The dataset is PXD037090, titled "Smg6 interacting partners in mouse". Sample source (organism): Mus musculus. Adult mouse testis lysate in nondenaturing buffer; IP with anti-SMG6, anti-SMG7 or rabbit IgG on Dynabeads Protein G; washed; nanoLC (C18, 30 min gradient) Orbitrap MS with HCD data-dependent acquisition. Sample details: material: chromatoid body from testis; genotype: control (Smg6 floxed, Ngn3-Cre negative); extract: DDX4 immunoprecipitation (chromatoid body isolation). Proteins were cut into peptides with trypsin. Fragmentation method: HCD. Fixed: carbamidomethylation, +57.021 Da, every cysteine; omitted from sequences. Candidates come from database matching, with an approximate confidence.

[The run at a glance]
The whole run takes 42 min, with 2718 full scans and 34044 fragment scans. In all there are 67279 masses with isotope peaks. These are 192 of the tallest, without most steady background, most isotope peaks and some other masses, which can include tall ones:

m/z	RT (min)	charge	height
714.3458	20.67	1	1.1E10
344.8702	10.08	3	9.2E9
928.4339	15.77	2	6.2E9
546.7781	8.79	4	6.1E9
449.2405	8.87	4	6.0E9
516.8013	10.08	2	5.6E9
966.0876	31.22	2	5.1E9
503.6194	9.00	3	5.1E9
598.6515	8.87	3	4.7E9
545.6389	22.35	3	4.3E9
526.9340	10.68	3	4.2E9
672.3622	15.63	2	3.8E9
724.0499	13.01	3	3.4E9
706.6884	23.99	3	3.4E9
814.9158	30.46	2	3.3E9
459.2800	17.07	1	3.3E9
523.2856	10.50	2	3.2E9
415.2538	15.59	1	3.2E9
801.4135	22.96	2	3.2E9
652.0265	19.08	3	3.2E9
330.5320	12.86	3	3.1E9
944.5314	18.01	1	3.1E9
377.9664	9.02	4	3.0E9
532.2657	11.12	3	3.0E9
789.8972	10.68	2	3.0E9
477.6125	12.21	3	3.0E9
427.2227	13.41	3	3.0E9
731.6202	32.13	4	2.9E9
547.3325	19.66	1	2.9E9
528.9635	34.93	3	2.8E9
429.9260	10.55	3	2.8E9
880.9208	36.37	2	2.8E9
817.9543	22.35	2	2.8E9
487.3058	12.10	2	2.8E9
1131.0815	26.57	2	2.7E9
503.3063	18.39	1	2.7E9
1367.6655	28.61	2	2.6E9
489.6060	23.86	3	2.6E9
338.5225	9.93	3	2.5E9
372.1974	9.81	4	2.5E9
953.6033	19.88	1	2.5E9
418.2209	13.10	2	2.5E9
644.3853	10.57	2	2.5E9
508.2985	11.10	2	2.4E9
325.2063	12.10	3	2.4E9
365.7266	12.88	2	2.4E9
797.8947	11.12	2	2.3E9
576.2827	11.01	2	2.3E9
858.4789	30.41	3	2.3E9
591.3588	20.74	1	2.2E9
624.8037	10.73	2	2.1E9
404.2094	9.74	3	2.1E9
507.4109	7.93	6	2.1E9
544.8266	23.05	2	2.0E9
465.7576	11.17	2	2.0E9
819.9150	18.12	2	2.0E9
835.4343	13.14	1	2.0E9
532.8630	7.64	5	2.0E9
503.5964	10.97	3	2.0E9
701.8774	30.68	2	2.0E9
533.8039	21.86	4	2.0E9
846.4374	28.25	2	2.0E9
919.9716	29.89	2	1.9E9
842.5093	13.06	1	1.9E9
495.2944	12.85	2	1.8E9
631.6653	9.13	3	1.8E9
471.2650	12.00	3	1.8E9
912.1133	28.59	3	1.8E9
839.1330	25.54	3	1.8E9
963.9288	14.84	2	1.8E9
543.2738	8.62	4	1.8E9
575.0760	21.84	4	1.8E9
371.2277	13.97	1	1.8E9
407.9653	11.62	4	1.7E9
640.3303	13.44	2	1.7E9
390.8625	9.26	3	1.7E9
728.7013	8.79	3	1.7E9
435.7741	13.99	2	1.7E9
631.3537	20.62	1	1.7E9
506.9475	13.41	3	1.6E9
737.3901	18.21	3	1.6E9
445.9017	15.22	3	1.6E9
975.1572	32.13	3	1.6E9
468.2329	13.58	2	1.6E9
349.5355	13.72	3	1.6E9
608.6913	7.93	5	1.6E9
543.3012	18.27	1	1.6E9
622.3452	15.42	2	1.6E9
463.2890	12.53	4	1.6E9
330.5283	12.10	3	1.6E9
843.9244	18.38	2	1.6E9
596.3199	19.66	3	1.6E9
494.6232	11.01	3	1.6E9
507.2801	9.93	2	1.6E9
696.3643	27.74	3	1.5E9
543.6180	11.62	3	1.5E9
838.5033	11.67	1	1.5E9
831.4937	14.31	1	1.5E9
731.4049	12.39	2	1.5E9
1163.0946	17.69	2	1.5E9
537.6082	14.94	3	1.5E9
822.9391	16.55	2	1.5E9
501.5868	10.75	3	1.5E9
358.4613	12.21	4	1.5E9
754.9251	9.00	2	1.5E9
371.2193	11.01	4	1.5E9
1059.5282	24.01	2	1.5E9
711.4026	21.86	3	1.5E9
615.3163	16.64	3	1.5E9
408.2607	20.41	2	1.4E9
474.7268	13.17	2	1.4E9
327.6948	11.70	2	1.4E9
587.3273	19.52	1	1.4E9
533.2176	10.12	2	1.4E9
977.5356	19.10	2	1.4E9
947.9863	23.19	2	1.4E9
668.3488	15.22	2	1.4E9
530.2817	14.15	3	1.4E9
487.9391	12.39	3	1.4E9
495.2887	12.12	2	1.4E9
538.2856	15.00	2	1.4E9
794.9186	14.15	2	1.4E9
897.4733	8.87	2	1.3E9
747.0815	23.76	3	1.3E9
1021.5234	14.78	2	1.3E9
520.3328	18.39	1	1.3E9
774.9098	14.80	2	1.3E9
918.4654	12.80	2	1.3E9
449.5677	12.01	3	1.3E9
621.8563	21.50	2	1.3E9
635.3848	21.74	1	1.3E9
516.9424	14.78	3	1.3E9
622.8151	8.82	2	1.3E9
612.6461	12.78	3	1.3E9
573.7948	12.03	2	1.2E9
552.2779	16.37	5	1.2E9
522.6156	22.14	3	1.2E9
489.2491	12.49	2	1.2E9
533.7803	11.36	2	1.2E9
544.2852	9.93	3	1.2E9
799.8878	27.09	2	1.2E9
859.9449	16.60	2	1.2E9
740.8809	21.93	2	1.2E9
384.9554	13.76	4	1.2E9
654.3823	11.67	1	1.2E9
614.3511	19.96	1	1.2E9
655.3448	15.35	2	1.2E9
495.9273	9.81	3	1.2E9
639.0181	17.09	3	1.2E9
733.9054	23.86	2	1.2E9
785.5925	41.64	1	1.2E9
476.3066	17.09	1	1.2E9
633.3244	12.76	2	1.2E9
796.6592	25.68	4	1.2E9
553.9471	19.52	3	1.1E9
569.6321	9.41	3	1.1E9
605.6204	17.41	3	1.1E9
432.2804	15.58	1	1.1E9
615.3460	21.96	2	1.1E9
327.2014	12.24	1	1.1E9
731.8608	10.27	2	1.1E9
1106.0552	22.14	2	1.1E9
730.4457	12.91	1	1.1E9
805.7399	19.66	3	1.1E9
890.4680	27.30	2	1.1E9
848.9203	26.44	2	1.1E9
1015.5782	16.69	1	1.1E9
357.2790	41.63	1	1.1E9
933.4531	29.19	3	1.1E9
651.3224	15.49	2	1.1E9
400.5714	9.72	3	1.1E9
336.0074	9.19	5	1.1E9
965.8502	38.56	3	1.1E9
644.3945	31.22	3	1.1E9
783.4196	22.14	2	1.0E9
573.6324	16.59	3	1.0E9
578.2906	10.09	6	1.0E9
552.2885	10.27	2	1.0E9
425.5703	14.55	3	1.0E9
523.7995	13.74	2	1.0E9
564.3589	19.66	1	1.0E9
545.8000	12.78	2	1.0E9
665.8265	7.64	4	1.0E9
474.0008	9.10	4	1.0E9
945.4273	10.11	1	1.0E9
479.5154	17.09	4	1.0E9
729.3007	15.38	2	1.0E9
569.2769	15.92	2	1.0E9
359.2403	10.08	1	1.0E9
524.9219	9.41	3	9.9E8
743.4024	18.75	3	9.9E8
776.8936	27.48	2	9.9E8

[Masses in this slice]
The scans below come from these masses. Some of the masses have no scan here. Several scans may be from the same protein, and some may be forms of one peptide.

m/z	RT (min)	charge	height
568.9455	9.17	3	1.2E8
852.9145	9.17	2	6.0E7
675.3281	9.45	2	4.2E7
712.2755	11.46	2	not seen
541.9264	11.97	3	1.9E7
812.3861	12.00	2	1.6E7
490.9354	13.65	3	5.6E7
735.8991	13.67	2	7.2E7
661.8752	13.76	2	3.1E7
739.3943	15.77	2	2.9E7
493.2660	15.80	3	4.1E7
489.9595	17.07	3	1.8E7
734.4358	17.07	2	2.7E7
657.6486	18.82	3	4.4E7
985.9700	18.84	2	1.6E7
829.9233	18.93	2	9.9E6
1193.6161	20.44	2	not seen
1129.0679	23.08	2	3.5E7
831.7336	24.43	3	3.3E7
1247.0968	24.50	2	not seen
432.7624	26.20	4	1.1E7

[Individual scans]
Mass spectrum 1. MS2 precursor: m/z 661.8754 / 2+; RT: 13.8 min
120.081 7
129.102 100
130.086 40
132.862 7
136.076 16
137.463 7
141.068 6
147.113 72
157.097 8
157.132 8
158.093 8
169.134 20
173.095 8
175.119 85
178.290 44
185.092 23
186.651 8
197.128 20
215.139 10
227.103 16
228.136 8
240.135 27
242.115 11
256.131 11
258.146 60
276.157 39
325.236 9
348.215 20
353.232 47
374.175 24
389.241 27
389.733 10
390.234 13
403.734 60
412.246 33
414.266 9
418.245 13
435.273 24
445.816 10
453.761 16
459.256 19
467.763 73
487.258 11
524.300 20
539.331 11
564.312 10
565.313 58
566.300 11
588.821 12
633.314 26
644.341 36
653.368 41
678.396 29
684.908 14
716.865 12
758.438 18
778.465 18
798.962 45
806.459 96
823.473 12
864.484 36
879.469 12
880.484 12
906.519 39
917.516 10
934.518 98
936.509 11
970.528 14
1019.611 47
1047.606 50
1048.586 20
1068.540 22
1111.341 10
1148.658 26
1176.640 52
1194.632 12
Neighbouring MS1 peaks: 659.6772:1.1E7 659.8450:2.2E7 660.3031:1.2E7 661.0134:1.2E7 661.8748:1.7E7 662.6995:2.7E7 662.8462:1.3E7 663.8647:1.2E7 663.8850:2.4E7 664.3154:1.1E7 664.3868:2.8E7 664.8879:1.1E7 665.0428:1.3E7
Top candidate: PVRPDLQQLEK (confidence 99%)
Peak annotations: 129.10 -> y1-H2O, 934.52 -> b8, 806.46 -> b7, 467.76 -> b8++, 147.11 -> y1, 403.73 -> b7++, 258.15 -> y2-H2O, 565.31 -> b5, 1176.64 -> b10, 1047.61 -> b9, 353.23 -> b3, 1019.61 -> a9, 653.37 -> parent-NH3++, 130.09 -> y1-NH3, 906.52 -> a8, 276.16 -> y2, 678.40 -> b6, 389.24 -> y3, 169.13 -> a2, 524.30 -> b9++, 197.13 -> b2, 778.47 -> a7, 758.44 -> y6, 970.53 -> y8, 588.82 -> b10++, 325.24 -> a3

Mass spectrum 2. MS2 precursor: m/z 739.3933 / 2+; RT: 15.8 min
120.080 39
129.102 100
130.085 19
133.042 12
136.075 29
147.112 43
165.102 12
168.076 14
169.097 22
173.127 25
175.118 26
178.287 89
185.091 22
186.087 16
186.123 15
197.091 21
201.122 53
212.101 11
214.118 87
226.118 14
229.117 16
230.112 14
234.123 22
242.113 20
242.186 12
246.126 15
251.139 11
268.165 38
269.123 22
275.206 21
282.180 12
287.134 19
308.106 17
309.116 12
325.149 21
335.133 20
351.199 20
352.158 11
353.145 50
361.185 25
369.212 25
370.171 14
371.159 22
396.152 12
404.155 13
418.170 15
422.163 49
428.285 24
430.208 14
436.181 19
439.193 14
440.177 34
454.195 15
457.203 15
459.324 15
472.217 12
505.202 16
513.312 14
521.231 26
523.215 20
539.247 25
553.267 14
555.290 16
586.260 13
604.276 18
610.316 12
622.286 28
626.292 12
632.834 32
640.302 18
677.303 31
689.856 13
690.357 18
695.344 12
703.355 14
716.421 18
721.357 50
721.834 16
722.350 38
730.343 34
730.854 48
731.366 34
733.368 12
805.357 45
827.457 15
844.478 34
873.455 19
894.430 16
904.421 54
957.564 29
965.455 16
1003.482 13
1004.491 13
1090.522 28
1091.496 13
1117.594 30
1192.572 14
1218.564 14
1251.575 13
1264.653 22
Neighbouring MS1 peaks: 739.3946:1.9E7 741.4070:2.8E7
Top candidate: VNFCIQQEALKK (confidence 99%)
Peak annotations: 129.10 -> y1-H2O, 214.12 -> b2, 147.11 -> y1, 120.08 -> immonium F, 844.48 -> y7, 632.83 -> y10++, 1117.59 -> y9, 957.56 -> y8, 361.19 -> b3, 1264.65 -> y10, 275.21 -> y2, 197.09 -> b2-NH3, 130.09 -> y1-NH3, 716.42 -> y6, 690.36 -> y11++ M+1, 457.20 -> internal-QQEA, 827.46 -> y7-NH3, 459.32 -> y4, 186.12 -> a2, 689.86 -> y11++, 133.04 -> immonium C(cam)

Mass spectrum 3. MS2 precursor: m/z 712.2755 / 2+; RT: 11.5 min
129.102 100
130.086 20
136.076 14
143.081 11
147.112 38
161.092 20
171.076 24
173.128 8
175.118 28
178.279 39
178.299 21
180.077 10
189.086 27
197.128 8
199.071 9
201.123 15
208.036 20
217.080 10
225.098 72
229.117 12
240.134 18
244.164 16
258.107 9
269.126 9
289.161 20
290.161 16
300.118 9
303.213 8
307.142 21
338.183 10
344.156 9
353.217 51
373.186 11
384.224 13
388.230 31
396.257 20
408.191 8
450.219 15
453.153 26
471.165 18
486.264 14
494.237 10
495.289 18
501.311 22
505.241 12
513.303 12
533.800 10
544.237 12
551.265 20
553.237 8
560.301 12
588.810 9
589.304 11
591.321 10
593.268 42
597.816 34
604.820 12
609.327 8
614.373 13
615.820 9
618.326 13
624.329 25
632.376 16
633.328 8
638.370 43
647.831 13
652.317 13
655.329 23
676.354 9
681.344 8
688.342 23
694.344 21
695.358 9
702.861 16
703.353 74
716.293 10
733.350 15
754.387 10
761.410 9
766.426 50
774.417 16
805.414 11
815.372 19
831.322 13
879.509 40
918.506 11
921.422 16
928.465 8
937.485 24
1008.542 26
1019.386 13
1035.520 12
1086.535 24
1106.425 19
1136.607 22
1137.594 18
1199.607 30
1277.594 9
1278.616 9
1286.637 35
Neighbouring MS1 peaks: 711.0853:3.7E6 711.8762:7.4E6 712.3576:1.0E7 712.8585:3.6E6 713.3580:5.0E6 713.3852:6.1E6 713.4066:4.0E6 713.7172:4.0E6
Top candidate: TSESGMDYAAS(ph)PK (confidence 85%); alternatively something else (confidence 15%)
Peak annotations: 129.10 -> y1-H2O, 147.11 -> y1, 189.09 -> b2, 171.08 -> b2-H2O, 130.09 -> y1-NH3, 161.09 -> a2, 1106.43 -> y10, 244.16 -> y2, 733.35 -> y7-H3PO4, 136.08 -> immonium Y, 618.33 -> y6-H3PO4, 1019.39 -> y9, 831.32 -> y7, 384.22 -> y4-H3PO4, 716.29 -> y6, 300.12 -> b3-H2O, 553.24 -> y5

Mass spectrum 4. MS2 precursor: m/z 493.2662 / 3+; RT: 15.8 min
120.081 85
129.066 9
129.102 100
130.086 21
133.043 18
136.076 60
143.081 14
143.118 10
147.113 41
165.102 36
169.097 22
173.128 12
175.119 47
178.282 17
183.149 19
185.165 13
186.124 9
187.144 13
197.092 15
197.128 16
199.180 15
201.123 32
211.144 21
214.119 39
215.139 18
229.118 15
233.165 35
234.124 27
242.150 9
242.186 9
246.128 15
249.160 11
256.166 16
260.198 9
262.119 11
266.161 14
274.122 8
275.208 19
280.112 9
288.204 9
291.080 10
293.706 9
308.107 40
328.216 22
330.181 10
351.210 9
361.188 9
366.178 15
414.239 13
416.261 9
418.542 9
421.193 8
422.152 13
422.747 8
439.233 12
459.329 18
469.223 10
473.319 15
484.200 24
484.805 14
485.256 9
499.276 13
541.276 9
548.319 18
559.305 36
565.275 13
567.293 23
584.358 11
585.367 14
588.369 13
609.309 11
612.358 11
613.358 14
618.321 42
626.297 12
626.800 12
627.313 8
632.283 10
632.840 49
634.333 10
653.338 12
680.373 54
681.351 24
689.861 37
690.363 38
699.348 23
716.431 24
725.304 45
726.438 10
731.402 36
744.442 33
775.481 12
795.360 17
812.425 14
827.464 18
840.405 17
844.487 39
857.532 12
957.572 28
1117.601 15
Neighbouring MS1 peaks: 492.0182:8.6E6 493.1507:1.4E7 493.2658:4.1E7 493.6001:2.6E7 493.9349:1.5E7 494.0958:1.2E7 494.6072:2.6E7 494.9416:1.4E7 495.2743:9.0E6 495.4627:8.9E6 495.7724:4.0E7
Same neutral mass as scan 2, at another charge and at about the same time. Recurring here: scan 2's y2, y4, y6, y7, y8, y9, y10++ and y11++.
Top candidate: VNFCIQQEALKK (confidence 99%)
Peak annotations: 129.10 -> y1-H2O, 120.08 -> immonium F, 632.84 -> y10++, 147.11 -> y1, 844.49 -> y7, 214.12 -> b2, 690.36 -> y11++ M+1, 689.86 -> y11++, 559.31 -> y9++, 957.57 -> y8, 716.43 -> y6, 681.35 -> y11-NH3++, 130.09 -> y1-NH3, 275.21 -> y2, 133.04 -> immonium C(cam), 459.33 -> y4, 827.46 -> y7-NH3, 197.09 -> b2-NH3, 1117.60 -> y9, 422.15 -> internal-NFC, 414.24 -> y7-NH3++, 588.37 -> y5, 186.12 -> a2, 361.19 -> b3, 422.75 -> y7++, 421.19 -> internal-FCI

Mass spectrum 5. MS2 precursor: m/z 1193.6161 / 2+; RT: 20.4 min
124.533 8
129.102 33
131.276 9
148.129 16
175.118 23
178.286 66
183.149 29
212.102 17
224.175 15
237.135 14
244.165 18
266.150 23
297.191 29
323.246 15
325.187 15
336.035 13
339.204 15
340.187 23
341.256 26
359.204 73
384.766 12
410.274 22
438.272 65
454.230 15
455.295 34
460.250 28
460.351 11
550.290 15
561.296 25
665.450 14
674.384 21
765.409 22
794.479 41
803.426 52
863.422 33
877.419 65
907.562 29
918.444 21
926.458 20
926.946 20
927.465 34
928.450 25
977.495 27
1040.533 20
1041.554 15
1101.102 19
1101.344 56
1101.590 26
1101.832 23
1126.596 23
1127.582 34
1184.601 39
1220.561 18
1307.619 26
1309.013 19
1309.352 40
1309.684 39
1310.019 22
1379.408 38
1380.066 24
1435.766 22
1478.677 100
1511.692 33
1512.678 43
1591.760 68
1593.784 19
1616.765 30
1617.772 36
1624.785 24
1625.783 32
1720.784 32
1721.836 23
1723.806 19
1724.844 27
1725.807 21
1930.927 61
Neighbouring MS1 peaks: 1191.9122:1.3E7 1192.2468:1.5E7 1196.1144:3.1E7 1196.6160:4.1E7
Top candidate: KLVNPLELGNSSSQDEITTPSR via the M+1 peak (confidence 99%)
Peak annotations: 1478.68 -> y14, 359.20 -> y3, 1591.76 -> y15, 438.27 -> b4-NH3, 1930.93 -> y18, 803.43 -> y7, 794.48 -> b7, 1184.60 -> parent-NH3++, 455.30 -> b4, 1720.78 -> y16, 907.56 -> b8, 460.25 -> y4, 341.26 -> b3, 1307.62 -> y12, 561.30 -> y5, 340.19 -> internal-PLE, 175.12 -> y1, 918.44 -> y8, 674.38 -> y6, 1220.56 -> y11, 323.25 -> b3-H2O, 325.19 -> internal-NPL, 454.23 -> internal-NPLE, 224.18 -> b2-H2O

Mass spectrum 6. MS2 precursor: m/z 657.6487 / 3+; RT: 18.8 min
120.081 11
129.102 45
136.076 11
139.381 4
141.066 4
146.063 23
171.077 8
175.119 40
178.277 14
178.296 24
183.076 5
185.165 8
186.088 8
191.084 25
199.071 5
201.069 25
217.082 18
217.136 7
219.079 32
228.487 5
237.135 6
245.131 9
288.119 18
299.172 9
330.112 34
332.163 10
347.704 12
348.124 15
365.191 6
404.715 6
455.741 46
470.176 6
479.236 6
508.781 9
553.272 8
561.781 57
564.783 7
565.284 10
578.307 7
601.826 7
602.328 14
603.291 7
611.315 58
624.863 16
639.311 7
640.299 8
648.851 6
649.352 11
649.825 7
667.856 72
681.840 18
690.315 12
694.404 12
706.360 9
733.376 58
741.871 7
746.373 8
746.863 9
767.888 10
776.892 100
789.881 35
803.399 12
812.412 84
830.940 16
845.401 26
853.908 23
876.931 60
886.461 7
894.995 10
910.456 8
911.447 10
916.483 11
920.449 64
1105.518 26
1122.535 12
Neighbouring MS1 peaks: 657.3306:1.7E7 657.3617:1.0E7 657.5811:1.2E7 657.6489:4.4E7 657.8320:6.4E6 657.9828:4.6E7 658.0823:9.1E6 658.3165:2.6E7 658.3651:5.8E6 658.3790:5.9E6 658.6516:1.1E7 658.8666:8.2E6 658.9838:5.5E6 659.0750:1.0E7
Top candidate: MSEASMIVPDTDRYTVR (confidence 99%)
Peak annotations: 776.89 -> y13++, 812.41 -> y14++, 667.86 -> y11++, 920.45 -> y16++, 876.93 -> y15++, 733.38 -> y12++, 611.32 -> y10++, 561.78 -> y9++, 455.74 -> y7++, 175.12 -> y1, 330.11 -> b3-H2O, 219.08 -> b2, 1105.52 -> y9-NH3, 201.07 -> b2-H2O, 191.08 -> a2, 288.12 -> internal-SEA, 217.08 -> internal-SE, 348.12 -> b3, 347.70 -> y5++, 694.40 -> y5, 803.40 -> y14-H2O++, 136.08 -> immonium Y, 767.89 -> y13-H2O++, 911.45 -> y16-H2O++, 332.16 -> internal-SMI, 245.13 -> internal-MI, 553.27 -> y9-NH3++, 217.14 -> internal-MI-CO, 199.07 -> internal-SE-H2O

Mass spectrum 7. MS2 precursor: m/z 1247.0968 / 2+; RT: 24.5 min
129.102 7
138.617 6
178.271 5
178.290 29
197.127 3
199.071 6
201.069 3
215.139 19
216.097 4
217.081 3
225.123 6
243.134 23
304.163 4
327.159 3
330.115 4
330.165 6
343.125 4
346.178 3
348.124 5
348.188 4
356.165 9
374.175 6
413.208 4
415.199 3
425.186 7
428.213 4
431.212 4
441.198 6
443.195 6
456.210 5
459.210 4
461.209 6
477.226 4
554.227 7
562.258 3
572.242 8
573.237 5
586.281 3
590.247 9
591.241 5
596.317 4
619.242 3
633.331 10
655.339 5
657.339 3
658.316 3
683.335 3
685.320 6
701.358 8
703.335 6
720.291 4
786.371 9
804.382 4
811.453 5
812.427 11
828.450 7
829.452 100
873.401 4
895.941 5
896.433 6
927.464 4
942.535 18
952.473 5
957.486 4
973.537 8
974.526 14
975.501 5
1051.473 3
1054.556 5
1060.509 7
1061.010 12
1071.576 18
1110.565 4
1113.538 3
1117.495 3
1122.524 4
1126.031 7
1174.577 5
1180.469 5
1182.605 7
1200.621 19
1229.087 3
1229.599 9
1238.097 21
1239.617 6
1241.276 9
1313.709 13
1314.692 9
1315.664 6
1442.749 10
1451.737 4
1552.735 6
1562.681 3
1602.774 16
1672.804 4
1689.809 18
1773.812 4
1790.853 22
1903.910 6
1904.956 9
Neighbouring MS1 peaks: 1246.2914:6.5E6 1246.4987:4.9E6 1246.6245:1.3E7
Top candidate: ELMSELTSCELEEIPVRENSK (confidence 99%)
Peak annotations: 829.45 -> y7, 243.13 -> b2, 1790.85 -> y15, 1238.10 -> parent-H2O++, 215.14 -> a2, 1200.62 -> y10, 1689.81 -> y14, 942.54 -> y8, 1071.58 -> y9, 1602.77 -> y13, 1313.71 -> y11, 1061.01 -> y18++ M+1, 812.43 -> y7-NH3, 633.33 -> y5, 1442.75 -> y12, 356.17 -> b3-H2O, 590.25 -> b5, 786.37 -> b7-H2O, 572.24 -> b5-H2O, 1126.03 -> y19++, 129.10 -> y1-H2O, 1182.61 -> y10-H2O, 1060.51 -> y18++, 374.18 -> b3, 685.32 -> b6-H2O, 443.20 -> b4-H2O, 703.34 -> b6, 199.07 -> internal-SE-H2O, 330.17 -> internal-SEL, 225.12 -> b2-H2O, 461.21 -> b4, 348.12 -> internal-MSE, 952.47 -> y16++, 895.94 -> y15++, 1054.56 -> y9-NH3, 596.32 -> internal-PVREN, 431.21 -> internal-SELT, 348.19 -> y3, 873.40 -> b8-H2O, 1773.81 -> y15-NH3, 804.38 -> b7, 477.23 -> y4, 197.13 -> internal-PV, 217.08 -> internal-SE, 346.18 -> a3

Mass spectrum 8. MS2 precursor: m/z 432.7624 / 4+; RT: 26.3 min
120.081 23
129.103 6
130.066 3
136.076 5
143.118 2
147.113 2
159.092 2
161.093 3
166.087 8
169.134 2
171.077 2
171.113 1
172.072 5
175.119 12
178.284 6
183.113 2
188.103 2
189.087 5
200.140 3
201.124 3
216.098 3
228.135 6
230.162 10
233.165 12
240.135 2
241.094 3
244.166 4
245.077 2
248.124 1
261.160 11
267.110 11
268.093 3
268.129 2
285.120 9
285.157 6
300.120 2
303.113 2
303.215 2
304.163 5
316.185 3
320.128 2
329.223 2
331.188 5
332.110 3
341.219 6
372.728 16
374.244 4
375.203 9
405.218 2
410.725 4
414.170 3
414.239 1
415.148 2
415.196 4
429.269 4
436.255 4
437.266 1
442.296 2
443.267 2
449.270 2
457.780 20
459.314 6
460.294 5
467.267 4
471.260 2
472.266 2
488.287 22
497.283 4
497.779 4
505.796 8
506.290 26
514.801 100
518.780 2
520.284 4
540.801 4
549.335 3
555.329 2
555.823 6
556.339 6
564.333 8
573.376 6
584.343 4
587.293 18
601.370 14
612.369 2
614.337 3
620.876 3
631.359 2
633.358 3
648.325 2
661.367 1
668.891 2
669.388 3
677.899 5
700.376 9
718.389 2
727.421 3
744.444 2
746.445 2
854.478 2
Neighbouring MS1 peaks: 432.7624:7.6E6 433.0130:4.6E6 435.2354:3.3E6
Top candidate: IFLNLVNGILGDKRR (confidence 99%)
Peak annotations: 514.80 -> y9++, 506.29 -> y9-NH3++, 120.08 -> immonium F, 488.29 -> b4, 457.78 -> y8++, 372.73 -> y6++, 601.37 -> b5, 175.12 -> y1, 233.17 -> a2, 261.16 -> b2, 230.16 -> y3++, 375.20 -> internal-FLN, 505.80 -> y9-H2O++, 564.33 -> y10++, 228.14 -> internal-LN, 341.22 -> internal-LNL, 573.38 -> a5, 285.16 -> internal-NGI, 555.82 -> y10-NH3++, 459.31 -> y3, 677.90 -> y12++, 460.29 -> a4, 172.07 -> internal-NG, 374.24 -> b3, 584.34 -> b5-NH3, 429.27 -> y7++, 620.88 -> y11++, 200.14 -> internal-LN-CO, 316.19 -> y5++, 727.42 -> y6-NH3, 669.39 -> y12-NH3++, 614.34 -> y5-NH3, 143.12 -> internal-GI-CO, 668.89 -> y12-H2O++, 555.33 -> y10-H2O++, 854.48 -> b8-NH3, 449.27 -> y8-NH3++, 471.26 -> b4-NH3, 612.37 -> y11-NH3++, 744.44 -> y6, 631.36 -> y5, 171.11 -> internal-GI

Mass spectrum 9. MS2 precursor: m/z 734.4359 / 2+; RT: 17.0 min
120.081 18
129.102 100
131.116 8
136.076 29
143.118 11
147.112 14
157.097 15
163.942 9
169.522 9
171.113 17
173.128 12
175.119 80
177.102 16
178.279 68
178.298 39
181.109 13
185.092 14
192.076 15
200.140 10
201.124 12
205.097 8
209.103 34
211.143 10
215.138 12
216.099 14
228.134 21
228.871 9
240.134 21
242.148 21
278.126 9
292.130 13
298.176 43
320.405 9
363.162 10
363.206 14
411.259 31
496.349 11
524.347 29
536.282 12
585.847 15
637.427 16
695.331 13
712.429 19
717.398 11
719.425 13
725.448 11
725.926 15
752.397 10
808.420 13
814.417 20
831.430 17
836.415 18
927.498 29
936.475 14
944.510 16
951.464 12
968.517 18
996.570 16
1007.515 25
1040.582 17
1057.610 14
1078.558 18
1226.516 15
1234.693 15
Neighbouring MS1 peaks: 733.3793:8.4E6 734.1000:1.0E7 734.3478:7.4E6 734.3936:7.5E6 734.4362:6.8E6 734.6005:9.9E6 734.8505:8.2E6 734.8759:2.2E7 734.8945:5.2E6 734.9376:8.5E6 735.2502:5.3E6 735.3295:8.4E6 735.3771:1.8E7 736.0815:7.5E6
Top candidate: SPILLINTSTPRR (confidence 99%)
Peak annotations: 175.12 -> y1, 298.18 -> b3, 411.26 -> b4, 524.35 -> b5, 927.50 -> y8-NH3, 814.42 -> y7-NH3, 637.43 -> b6, 585.85 -> y10++, 725.93 -> parent-NH3++, 157.10 -> a2, 185.09 -> b2, 1057.61 -> y9, 496.35 -> a5, 717.40 -> y6

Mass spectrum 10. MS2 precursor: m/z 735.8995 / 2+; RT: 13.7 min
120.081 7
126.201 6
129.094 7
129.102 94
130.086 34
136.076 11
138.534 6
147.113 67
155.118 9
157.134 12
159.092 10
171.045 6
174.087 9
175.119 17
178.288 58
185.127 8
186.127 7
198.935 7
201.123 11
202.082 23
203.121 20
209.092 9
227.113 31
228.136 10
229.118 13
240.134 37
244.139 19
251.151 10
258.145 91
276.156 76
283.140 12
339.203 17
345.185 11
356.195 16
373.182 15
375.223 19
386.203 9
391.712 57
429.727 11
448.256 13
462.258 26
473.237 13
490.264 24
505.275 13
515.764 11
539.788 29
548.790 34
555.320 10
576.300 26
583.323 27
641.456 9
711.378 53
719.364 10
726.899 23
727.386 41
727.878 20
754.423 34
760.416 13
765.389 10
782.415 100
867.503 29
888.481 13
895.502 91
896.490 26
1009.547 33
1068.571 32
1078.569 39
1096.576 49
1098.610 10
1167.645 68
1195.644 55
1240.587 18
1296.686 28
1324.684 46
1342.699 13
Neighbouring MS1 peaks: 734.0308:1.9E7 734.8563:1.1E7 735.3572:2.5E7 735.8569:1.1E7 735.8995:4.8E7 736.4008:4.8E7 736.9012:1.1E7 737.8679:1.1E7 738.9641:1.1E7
Top candidate: SREPLQAINSVEK (confidence 99%)
Peak annotations: 782.42 -> b7, 129.10 -> y1-H2O, 258.15 -> y2-H2O, 895.50 -> b8, 276.16 -> y2, 1167.65 -> a11, 147.11 -> y1, 391.71 -> b7++, 1195.64 -> b11, 711.38 -> b6, 1096.58 -> b10, 1324.68 -> b12, 727.39 -> parent-NH3++, 1078.57 -> b10-H2O, 548.79 -> b10++, 130.09 -> y1-NH3, 754.42 -> a7, 1009.55 -> b9, 227.11 -> b2-NH3, 539.79 -> b10-H2O++, 867.50 -> a8, 1296.69 -> a12, 583.32 -> b5, 576.30 -> y5, 462.26 -> y4, 726.90 -> parent-H2O++, 202.08 -> internal-NS, 375.22 -> y3, 244.14 -> b2, 339.20 -> internal-PLQ, 356.20 -> b6++, 373.18 -> b3, 448.26 -> b8++, 888.48 -> y8, 229.12 -> internal-VE, 505.28 -> b9++, 760.42 -> y7, 157.13 -> internal-AI-CO, 345.19 -> a3, 201.12 -> internal-VE-CO, 1098.61 -> y10, 765.39 -> b7-NH3, 228.14 -> internal-IN, 386.20 -> internal-AINS, 174.09 -> internal-NS-CO, 185.13 -> internal-AI

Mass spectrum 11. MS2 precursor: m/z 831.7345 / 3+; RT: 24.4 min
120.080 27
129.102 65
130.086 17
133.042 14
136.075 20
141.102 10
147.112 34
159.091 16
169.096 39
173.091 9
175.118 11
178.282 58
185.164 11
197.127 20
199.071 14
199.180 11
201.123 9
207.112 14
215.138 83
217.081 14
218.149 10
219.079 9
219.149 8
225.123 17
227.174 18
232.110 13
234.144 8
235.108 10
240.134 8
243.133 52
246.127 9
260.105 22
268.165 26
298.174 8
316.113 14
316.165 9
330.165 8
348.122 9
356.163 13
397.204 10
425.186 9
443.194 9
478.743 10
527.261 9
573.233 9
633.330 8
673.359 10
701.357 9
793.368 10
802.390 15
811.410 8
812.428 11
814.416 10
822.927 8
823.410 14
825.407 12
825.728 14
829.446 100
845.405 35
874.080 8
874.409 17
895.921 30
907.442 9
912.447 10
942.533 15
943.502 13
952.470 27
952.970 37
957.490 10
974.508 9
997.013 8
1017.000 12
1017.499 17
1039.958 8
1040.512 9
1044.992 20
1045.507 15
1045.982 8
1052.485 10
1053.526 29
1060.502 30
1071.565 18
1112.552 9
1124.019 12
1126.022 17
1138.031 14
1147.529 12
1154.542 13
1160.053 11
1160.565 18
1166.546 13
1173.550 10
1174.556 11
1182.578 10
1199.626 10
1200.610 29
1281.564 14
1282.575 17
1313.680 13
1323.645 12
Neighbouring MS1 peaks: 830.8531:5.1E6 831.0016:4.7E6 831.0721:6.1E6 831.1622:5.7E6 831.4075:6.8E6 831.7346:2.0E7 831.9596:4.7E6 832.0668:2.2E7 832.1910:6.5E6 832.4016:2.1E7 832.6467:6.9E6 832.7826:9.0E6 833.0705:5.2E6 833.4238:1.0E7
The same neutral mass as scan 7, in a different charge state and at about the same time. Recurring here: scan 7's y8, y9, y10, y11, y15++, y16++, y18++ and y19++.
Top candidate: ELMSELTSCELEEIPVRENSK (confidence 99%)
Peak annotations: 829.45 -> y7, 215.14 -> a2, 129.10 -> y1-H2O, 243.13 -> b2, 952.97 -> y16++ M+1, 845.41 -> y14++, 147.11 -> y1, 895.92 -> y15++, 1060.50 -> y18++, 1200.61 -> y10, 952.47 -> y16++, 1071.57 -> y9, 225.12 -> b2-H2O, 1017.50 -> y17++ M+1, 1126.02 -> y19++, 130.09 -> y1-NH3, 942.53 -> y8, 133.04 -> immonium C(cam), 825.73 -> parent-H2O+++, 1313.68 -> y11, 356.16 -> b3-H2O, 1017.00 -> y17++, 812.43 -> y7-NH3, 1182.58 -> y20++, 793.37 -> y13-NH3++, 1173.55 -> y20-H2O++, 348.12 -> internal-MSE, 443.19 -> b4-H2O, 633.33 -> y5, 330.17 -> internal-SEL, 234.14 -> y2

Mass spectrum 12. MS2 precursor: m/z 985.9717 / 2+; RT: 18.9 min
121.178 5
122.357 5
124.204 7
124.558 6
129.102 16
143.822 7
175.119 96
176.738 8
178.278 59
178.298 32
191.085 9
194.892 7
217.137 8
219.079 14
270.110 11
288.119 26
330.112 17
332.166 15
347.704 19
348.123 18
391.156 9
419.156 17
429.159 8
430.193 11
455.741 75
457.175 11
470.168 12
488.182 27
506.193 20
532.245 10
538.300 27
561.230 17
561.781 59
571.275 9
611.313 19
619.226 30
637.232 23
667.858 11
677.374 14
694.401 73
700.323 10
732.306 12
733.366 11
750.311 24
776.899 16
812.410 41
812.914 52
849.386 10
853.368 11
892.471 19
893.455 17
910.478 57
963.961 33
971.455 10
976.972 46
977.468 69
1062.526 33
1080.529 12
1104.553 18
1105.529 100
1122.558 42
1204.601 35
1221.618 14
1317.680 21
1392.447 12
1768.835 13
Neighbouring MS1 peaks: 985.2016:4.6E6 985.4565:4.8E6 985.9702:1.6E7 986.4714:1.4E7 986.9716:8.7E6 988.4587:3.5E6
Same neutral mass as scan 6, at another charge and at about the same time. Recurring here: scan 6's y1, y5, y9++, y10++, y11++, y12++, y13++ and y14++.
Top candidate: MSEASMIVPDTDRYTVR (confidence 99%)
Peak annotations: 1105.53 -> y9-NH3, 175.12 -> y1, 694.40 -> y5, 977.47 -> parent-NH3++, 561.78 -> y9++, 910.48 -> y7, 812.91 -> y14++ M+1, 976.97 -> parent-H2O++, 1122.56 -> y9, 812.41 -> y14++, 1204.60 -> y10-NH3, 619.23 -> b6-H2O, 488.18 -> b5-H2O, 538.30 -> y4, 288.12 -> internal-SEA, 750.31 -> b7, 637.23 -> b6, 1317.68 -> y11-NH3, 506.19 -> b5, 892.47 -> y7-H2O, 611.31 -> y10++, 348.12 -> b3, 1104.55 -> y9-H2O, 893.46 -> y7-NH3, 419.16 -> b4, 330.11 -> b3-H2O, 776.90 -> y13++, 332.17 -> internal-SMI, 1221.62 -> y10, 219.08 -> b2, 677.37 -> y5-NH3, 732.31 -> b7-H2O, 733.37 -> y12++, 667.86 -> y11++, 270.11 -> internal-SEA-H2O, 849.39 -> b8, 191.09 -> a2, 429.16 -> internal-PDTD

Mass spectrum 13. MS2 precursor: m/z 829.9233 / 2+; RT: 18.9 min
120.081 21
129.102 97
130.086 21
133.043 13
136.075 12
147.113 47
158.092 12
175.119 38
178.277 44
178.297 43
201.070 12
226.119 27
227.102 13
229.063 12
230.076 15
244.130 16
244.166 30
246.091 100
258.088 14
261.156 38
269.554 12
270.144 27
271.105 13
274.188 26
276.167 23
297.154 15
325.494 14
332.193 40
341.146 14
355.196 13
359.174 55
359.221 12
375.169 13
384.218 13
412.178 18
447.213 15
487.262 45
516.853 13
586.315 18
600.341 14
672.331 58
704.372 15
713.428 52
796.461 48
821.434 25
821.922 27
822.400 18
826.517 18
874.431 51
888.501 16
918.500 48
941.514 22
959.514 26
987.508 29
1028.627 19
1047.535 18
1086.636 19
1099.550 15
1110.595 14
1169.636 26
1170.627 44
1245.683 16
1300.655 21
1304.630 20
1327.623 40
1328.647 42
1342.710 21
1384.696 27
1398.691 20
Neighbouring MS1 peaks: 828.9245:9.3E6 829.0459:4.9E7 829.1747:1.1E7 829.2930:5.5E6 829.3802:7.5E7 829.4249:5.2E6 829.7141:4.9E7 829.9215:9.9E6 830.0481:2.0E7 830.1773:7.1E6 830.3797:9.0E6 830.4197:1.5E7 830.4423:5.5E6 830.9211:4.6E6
Top candidate: MNLMLDRIPQDANK (confidence 99%)
Peak annotations: 246.09 -> b2, 129.10 -> y1-H2O, 672.33 -> y6, 359.17 -> b3, 874.43 -> b7, 147.11 -> y1, 332.19 -> y3, 261.16 -> y2, 987.51 -> b8, 959.51 -> a8, 1169.64 -> y10, 941.51 -> y8, 1300.66 -> y11, 130.09 -> y1-NH3, 1398.69 -> b12, 244.13 -> y2-NH3, 447.21 -> y4, 341.15 -> internal-PQD, 229.06 -> b2-NH3

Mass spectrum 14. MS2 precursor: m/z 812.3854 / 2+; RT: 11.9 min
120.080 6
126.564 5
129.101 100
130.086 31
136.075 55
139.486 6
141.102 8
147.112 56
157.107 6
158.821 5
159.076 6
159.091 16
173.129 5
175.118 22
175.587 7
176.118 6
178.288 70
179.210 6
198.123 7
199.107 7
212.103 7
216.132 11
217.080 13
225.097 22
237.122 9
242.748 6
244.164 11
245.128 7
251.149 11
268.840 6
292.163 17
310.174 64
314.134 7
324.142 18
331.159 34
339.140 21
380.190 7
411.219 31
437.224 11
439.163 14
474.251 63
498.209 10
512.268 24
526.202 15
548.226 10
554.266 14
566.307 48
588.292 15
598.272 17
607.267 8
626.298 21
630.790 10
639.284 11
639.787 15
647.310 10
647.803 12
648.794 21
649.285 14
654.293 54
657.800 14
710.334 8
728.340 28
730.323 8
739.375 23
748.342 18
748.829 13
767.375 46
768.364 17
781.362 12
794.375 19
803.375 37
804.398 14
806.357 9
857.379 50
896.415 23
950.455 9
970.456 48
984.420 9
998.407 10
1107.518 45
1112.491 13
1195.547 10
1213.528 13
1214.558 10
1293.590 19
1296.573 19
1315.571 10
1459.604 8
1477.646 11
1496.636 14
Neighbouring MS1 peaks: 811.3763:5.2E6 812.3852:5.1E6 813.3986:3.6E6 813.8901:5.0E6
Top candidate: KSDWHIESETTYK (confidence 99%)
Peak annotations: 129.10 -> y1-H2O, 310.17 -> y2, 147.11 -> y1, 136.08 -> immonium Y, 654.29 -> b5, 857.38 -> y7, 970.46 -> y8, 767.38 -> b6, 1107.52 -> y9, 803.38 -> parent-H2O++, 331.16 -> b3, 130.09 -> y1-NH3, 411.22 -> y3, 728.34 -> y6, 512.27 -> y4, 896.42 -> b7, 648.79 -> b11-H2O++, 626.30 -> a5, 1296.57 -> b11-H2O, 1293.59 -> y10, 324.14 -> internal-WH, 748.34 -> y12++, 598.27 -> b10-H2O++, 292.16 -> y2-H2O, 159.09 -> immonium W, 526.20 -> internal-SDWH, 554.27 -> y9++, 649.29 -> b11-NH3++, 657.80 -> b11++, 217.08 -> internal-ES, 1112.49 -> b9, 1213.53 -> b10, 437.22 -> internal-WHI, 216.13 -> b2, 251.15 -> internal-HI, 1477.65 -> b12, 647.31 -> y10++, 548.23 -> b9-NH3++, 710.33 -> y6-H2O, 730.32 -> b12-H2O++, 607.27 -> b10++, 198.12 -> b2-H2O, 199.11 -> b2-NH3, 314.13 -> b3-NH3, 380.19 -> internal-HIE

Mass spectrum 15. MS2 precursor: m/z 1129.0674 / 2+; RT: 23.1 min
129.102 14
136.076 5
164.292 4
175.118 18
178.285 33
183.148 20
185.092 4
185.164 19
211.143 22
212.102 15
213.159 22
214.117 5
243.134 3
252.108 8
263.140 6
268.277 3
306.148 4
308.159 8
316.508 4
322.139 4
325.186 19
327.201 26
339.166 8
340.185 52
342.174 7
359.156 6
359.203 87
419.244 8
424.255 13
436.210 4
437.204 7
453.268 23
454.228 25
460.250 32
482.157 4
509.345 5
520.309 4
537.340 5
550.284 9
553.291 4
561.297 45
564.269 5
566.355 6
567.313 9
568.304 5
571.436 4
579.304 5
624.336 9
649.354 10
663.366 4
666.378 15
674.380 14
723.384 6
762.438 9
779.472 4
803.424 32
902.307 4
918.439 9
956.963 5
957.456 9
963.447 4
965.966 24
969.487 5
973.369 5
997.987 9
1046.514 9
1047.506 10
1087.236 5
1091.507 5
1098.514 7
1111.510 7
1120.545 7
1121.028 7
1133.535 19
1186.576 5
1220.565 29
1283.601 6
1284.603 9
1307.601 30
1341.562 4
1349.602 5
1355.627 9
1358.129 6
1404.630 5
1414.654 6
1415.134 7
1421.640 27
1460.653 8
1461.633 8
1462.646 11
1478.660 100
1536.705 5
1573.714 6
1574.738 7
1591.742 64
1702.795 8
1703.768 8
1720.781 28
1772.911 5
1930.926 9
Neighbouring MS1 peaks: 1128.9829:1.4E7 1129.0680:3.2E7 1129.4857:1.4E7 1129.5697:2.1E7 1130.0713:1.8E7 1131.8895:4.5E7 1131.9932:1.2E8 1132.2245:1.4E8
Top candidate: LVNPLELGNSSSQDEITTPSR (confidence 99%)
Peak annotations: 1478.66 -> y14, 359.20 -> y3, 1591.74 -> y15, 340.19 -> internal-PLE, 561.30 -> y5, 460.25 -> y4, 803.42 -> y7, 1307.60 -> y12, 1220.57 -> y11, 1720.78 -> y16, 1421.64 -> y13, 327.20 -> b3, 454.23 -> internal-NPLE, 965.97 -> y18++, 453.27 -> internal-PLEL, 213.16 -> b2, 211.14 -> internal-PL, 183.15 -> internal-PL-CO, 325.19 -> internal-NPL, 185.16 -> a2, 1133.54 -> y10, 175.12 -> y1, 666.38 -> b6, 212.10 -> internal-NP, 674.38 -> y6, 424.26 -> b4, 1462.65 -> y14-NH3 M+1, 649.35 -> b6-NH3, 1046.51 -> y9, 624.34 -> internal-PLELGN, 1930.93 -> y18, 918.44 -> y8, 957.46 -> y18-NH3++, 762.44 -> b7-NH3, 1702.80 -> y16-H2O, 1461.63 -> y14-NH3, 1460.65 -> y14-H2O, 1703.77 -> y16-NH3, 342.17 -> y3-NH3, 1120.55 -> parent-NH3++, 1574.74 -> y15-NH3, 1404.63 -> y13-NH3, 956.96 -> y18-H2O++, 509.35 -> a5, 214.12 -> internal-VN, 537.34 -> b5, 520.31 -> b5-NH3, 779.47 -> b7, 185.09 -> internal-PS, 243.13 -> internal-LE

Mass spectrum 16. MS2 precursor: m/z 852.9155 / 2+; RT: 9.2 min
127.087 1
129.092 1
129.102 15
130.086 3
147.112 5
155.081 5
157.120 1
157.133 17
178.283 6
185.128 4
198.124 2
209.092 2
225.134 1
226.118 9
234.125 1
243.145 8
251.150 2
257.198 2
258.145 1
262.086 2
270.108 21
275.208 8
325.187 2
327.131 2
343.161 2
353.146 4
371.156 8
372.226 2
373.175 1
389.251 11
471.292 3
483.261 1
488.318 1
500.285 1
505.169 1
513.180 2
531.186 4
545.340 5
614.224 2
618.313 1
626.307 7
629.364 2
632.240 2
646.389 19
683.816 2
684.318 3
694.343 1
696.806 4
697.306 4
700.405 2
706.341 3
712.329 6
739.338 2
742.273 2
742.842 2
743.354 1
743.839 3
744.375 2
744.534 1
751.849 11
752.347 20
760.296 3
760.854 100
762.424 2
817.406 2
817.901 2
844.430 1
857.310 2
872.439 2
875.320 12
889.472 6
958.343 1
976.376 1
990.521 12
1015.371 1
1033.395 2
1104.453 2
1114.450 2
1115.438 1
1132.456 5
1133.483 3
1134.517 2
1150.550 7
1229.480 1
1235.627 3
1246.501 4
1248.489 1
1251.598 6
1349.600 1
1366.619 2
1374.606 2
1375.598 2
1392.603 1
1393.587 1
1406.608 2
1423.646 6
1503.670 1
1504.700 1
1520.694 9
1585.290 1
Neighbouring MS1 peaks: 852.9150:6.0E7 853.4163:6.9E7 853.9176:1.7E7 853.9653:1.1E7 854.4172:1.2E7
Top candidate: ALPGDTCTQDTGVNKK (confidence 99%)
Peak annotations: 760.85 -> y14++, 270.11 -> internal-PGD, 752.35 -> y14-NH3++, 646.39 -> y6, 157.13 -> a2, 129.10 -> y1-H2O, 990.52 -> y9, 751.85 -> y14-H2O++, 389.25 -> y3, 1520.69 -> y14, 243.15 -> internal-NK, 371.16 -> internal-PGDT, 275.21 -> y2, 1150.55 -> y10, 626.31 -> y11++, 712.33 -> y13++, 1423.65 -> y13, 1251.60 -> y11, 889.47 -> y8, 545.34 -> y5, 147.11 -> y1, 155.08 -> internal-PG, 185.13 -> b2, 531.19 -> internal-PGDTC, 130.09 -> y1-NH3, 471.29 -> y4-NH3, 684.32 -> y12++ M+1, 872.44 -> y8-NH3, 257.20 -> y2-H2O, 683.82 -> y12++, 262.09 -> internal-TC, 372.23 -> y3-NH3, 1406.61 -> y13-NH3, 1366.62 -> y12, 629.36 -> y6-NH3, 1503.67 -> y14-NH3, 488.32 -> y4, 1349.60 -> y12-NH3, 505.17 -> internal-CTQD, 127.09 -> internal-PG-CO, 258.15 -> internal-TGV

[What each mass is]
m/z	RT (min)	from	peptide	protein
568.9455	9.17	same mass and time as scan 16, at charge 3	ALPGDTCTQDTGVNKK	Sycp2
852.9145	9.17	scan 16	ALPGDTCTQDTGVNKK	Sycp2
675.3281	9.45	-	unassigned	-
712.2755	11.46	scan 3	TSESGMDYAAS(ph)PK	Sycp2
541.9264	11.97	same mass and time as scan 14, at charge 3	KSDWHIESETTYK	Sycp2
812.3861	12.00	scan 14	KSDWHIESETTYK	Sycp2
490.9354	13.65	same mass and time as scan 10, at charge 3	SREPLQAINSVEK	Sycp2
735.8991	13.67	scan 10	SREPLQAINSVEK	Sycp2
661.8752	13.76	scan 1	PVRPDLQQLEK	Sycp2
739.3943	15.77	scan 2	VNFCIQQEALKK	Sycp2
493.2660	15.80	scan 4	VNFCIQQEALKK	Sycp2
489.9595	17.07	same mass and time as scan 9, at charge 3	SPILLINTSTPRR	Sycp2
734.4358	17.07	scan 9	SPILLINTSTPRR	Sycp2
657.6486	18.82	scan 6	MSEASMIVPDTDRYTVR	Sycp2
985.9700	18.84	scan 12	MSEASMIVPDTDRYTVR	Sycp2
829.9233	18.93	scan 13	MNLMLDRIPQDANK	Sycp2
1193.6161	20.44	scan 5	KLVNPLELGNSSSQDEITTPSR via the M+1 peak	Sycp2
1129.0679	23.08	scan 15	LVNPLELGNSSSQDEITTPSR	Sycp2
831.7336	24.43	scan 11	ELMSELTSCELEEIPVRENSK	Sycp2
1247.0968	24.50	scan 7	ELMSELTSCELEEIPVRENSK	Sycp2
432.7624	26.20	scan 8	IFLNLVNGILGDKRR	Sycp2

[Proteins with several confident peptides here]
- Scans 1, 2, 3, 4, 5, 6, 7, 8, 9, 10, 11, 12, 13, 14, 15 and 16: 13 peptides of Synaptonemal complex protein 2 (Sycp2, Q9CUU3). These scans cover residues 2-12, 164-189, 263-277, 446-467, 470-512, 517-529, 623-638, 697-709 and 756-776 of its 1500 residues.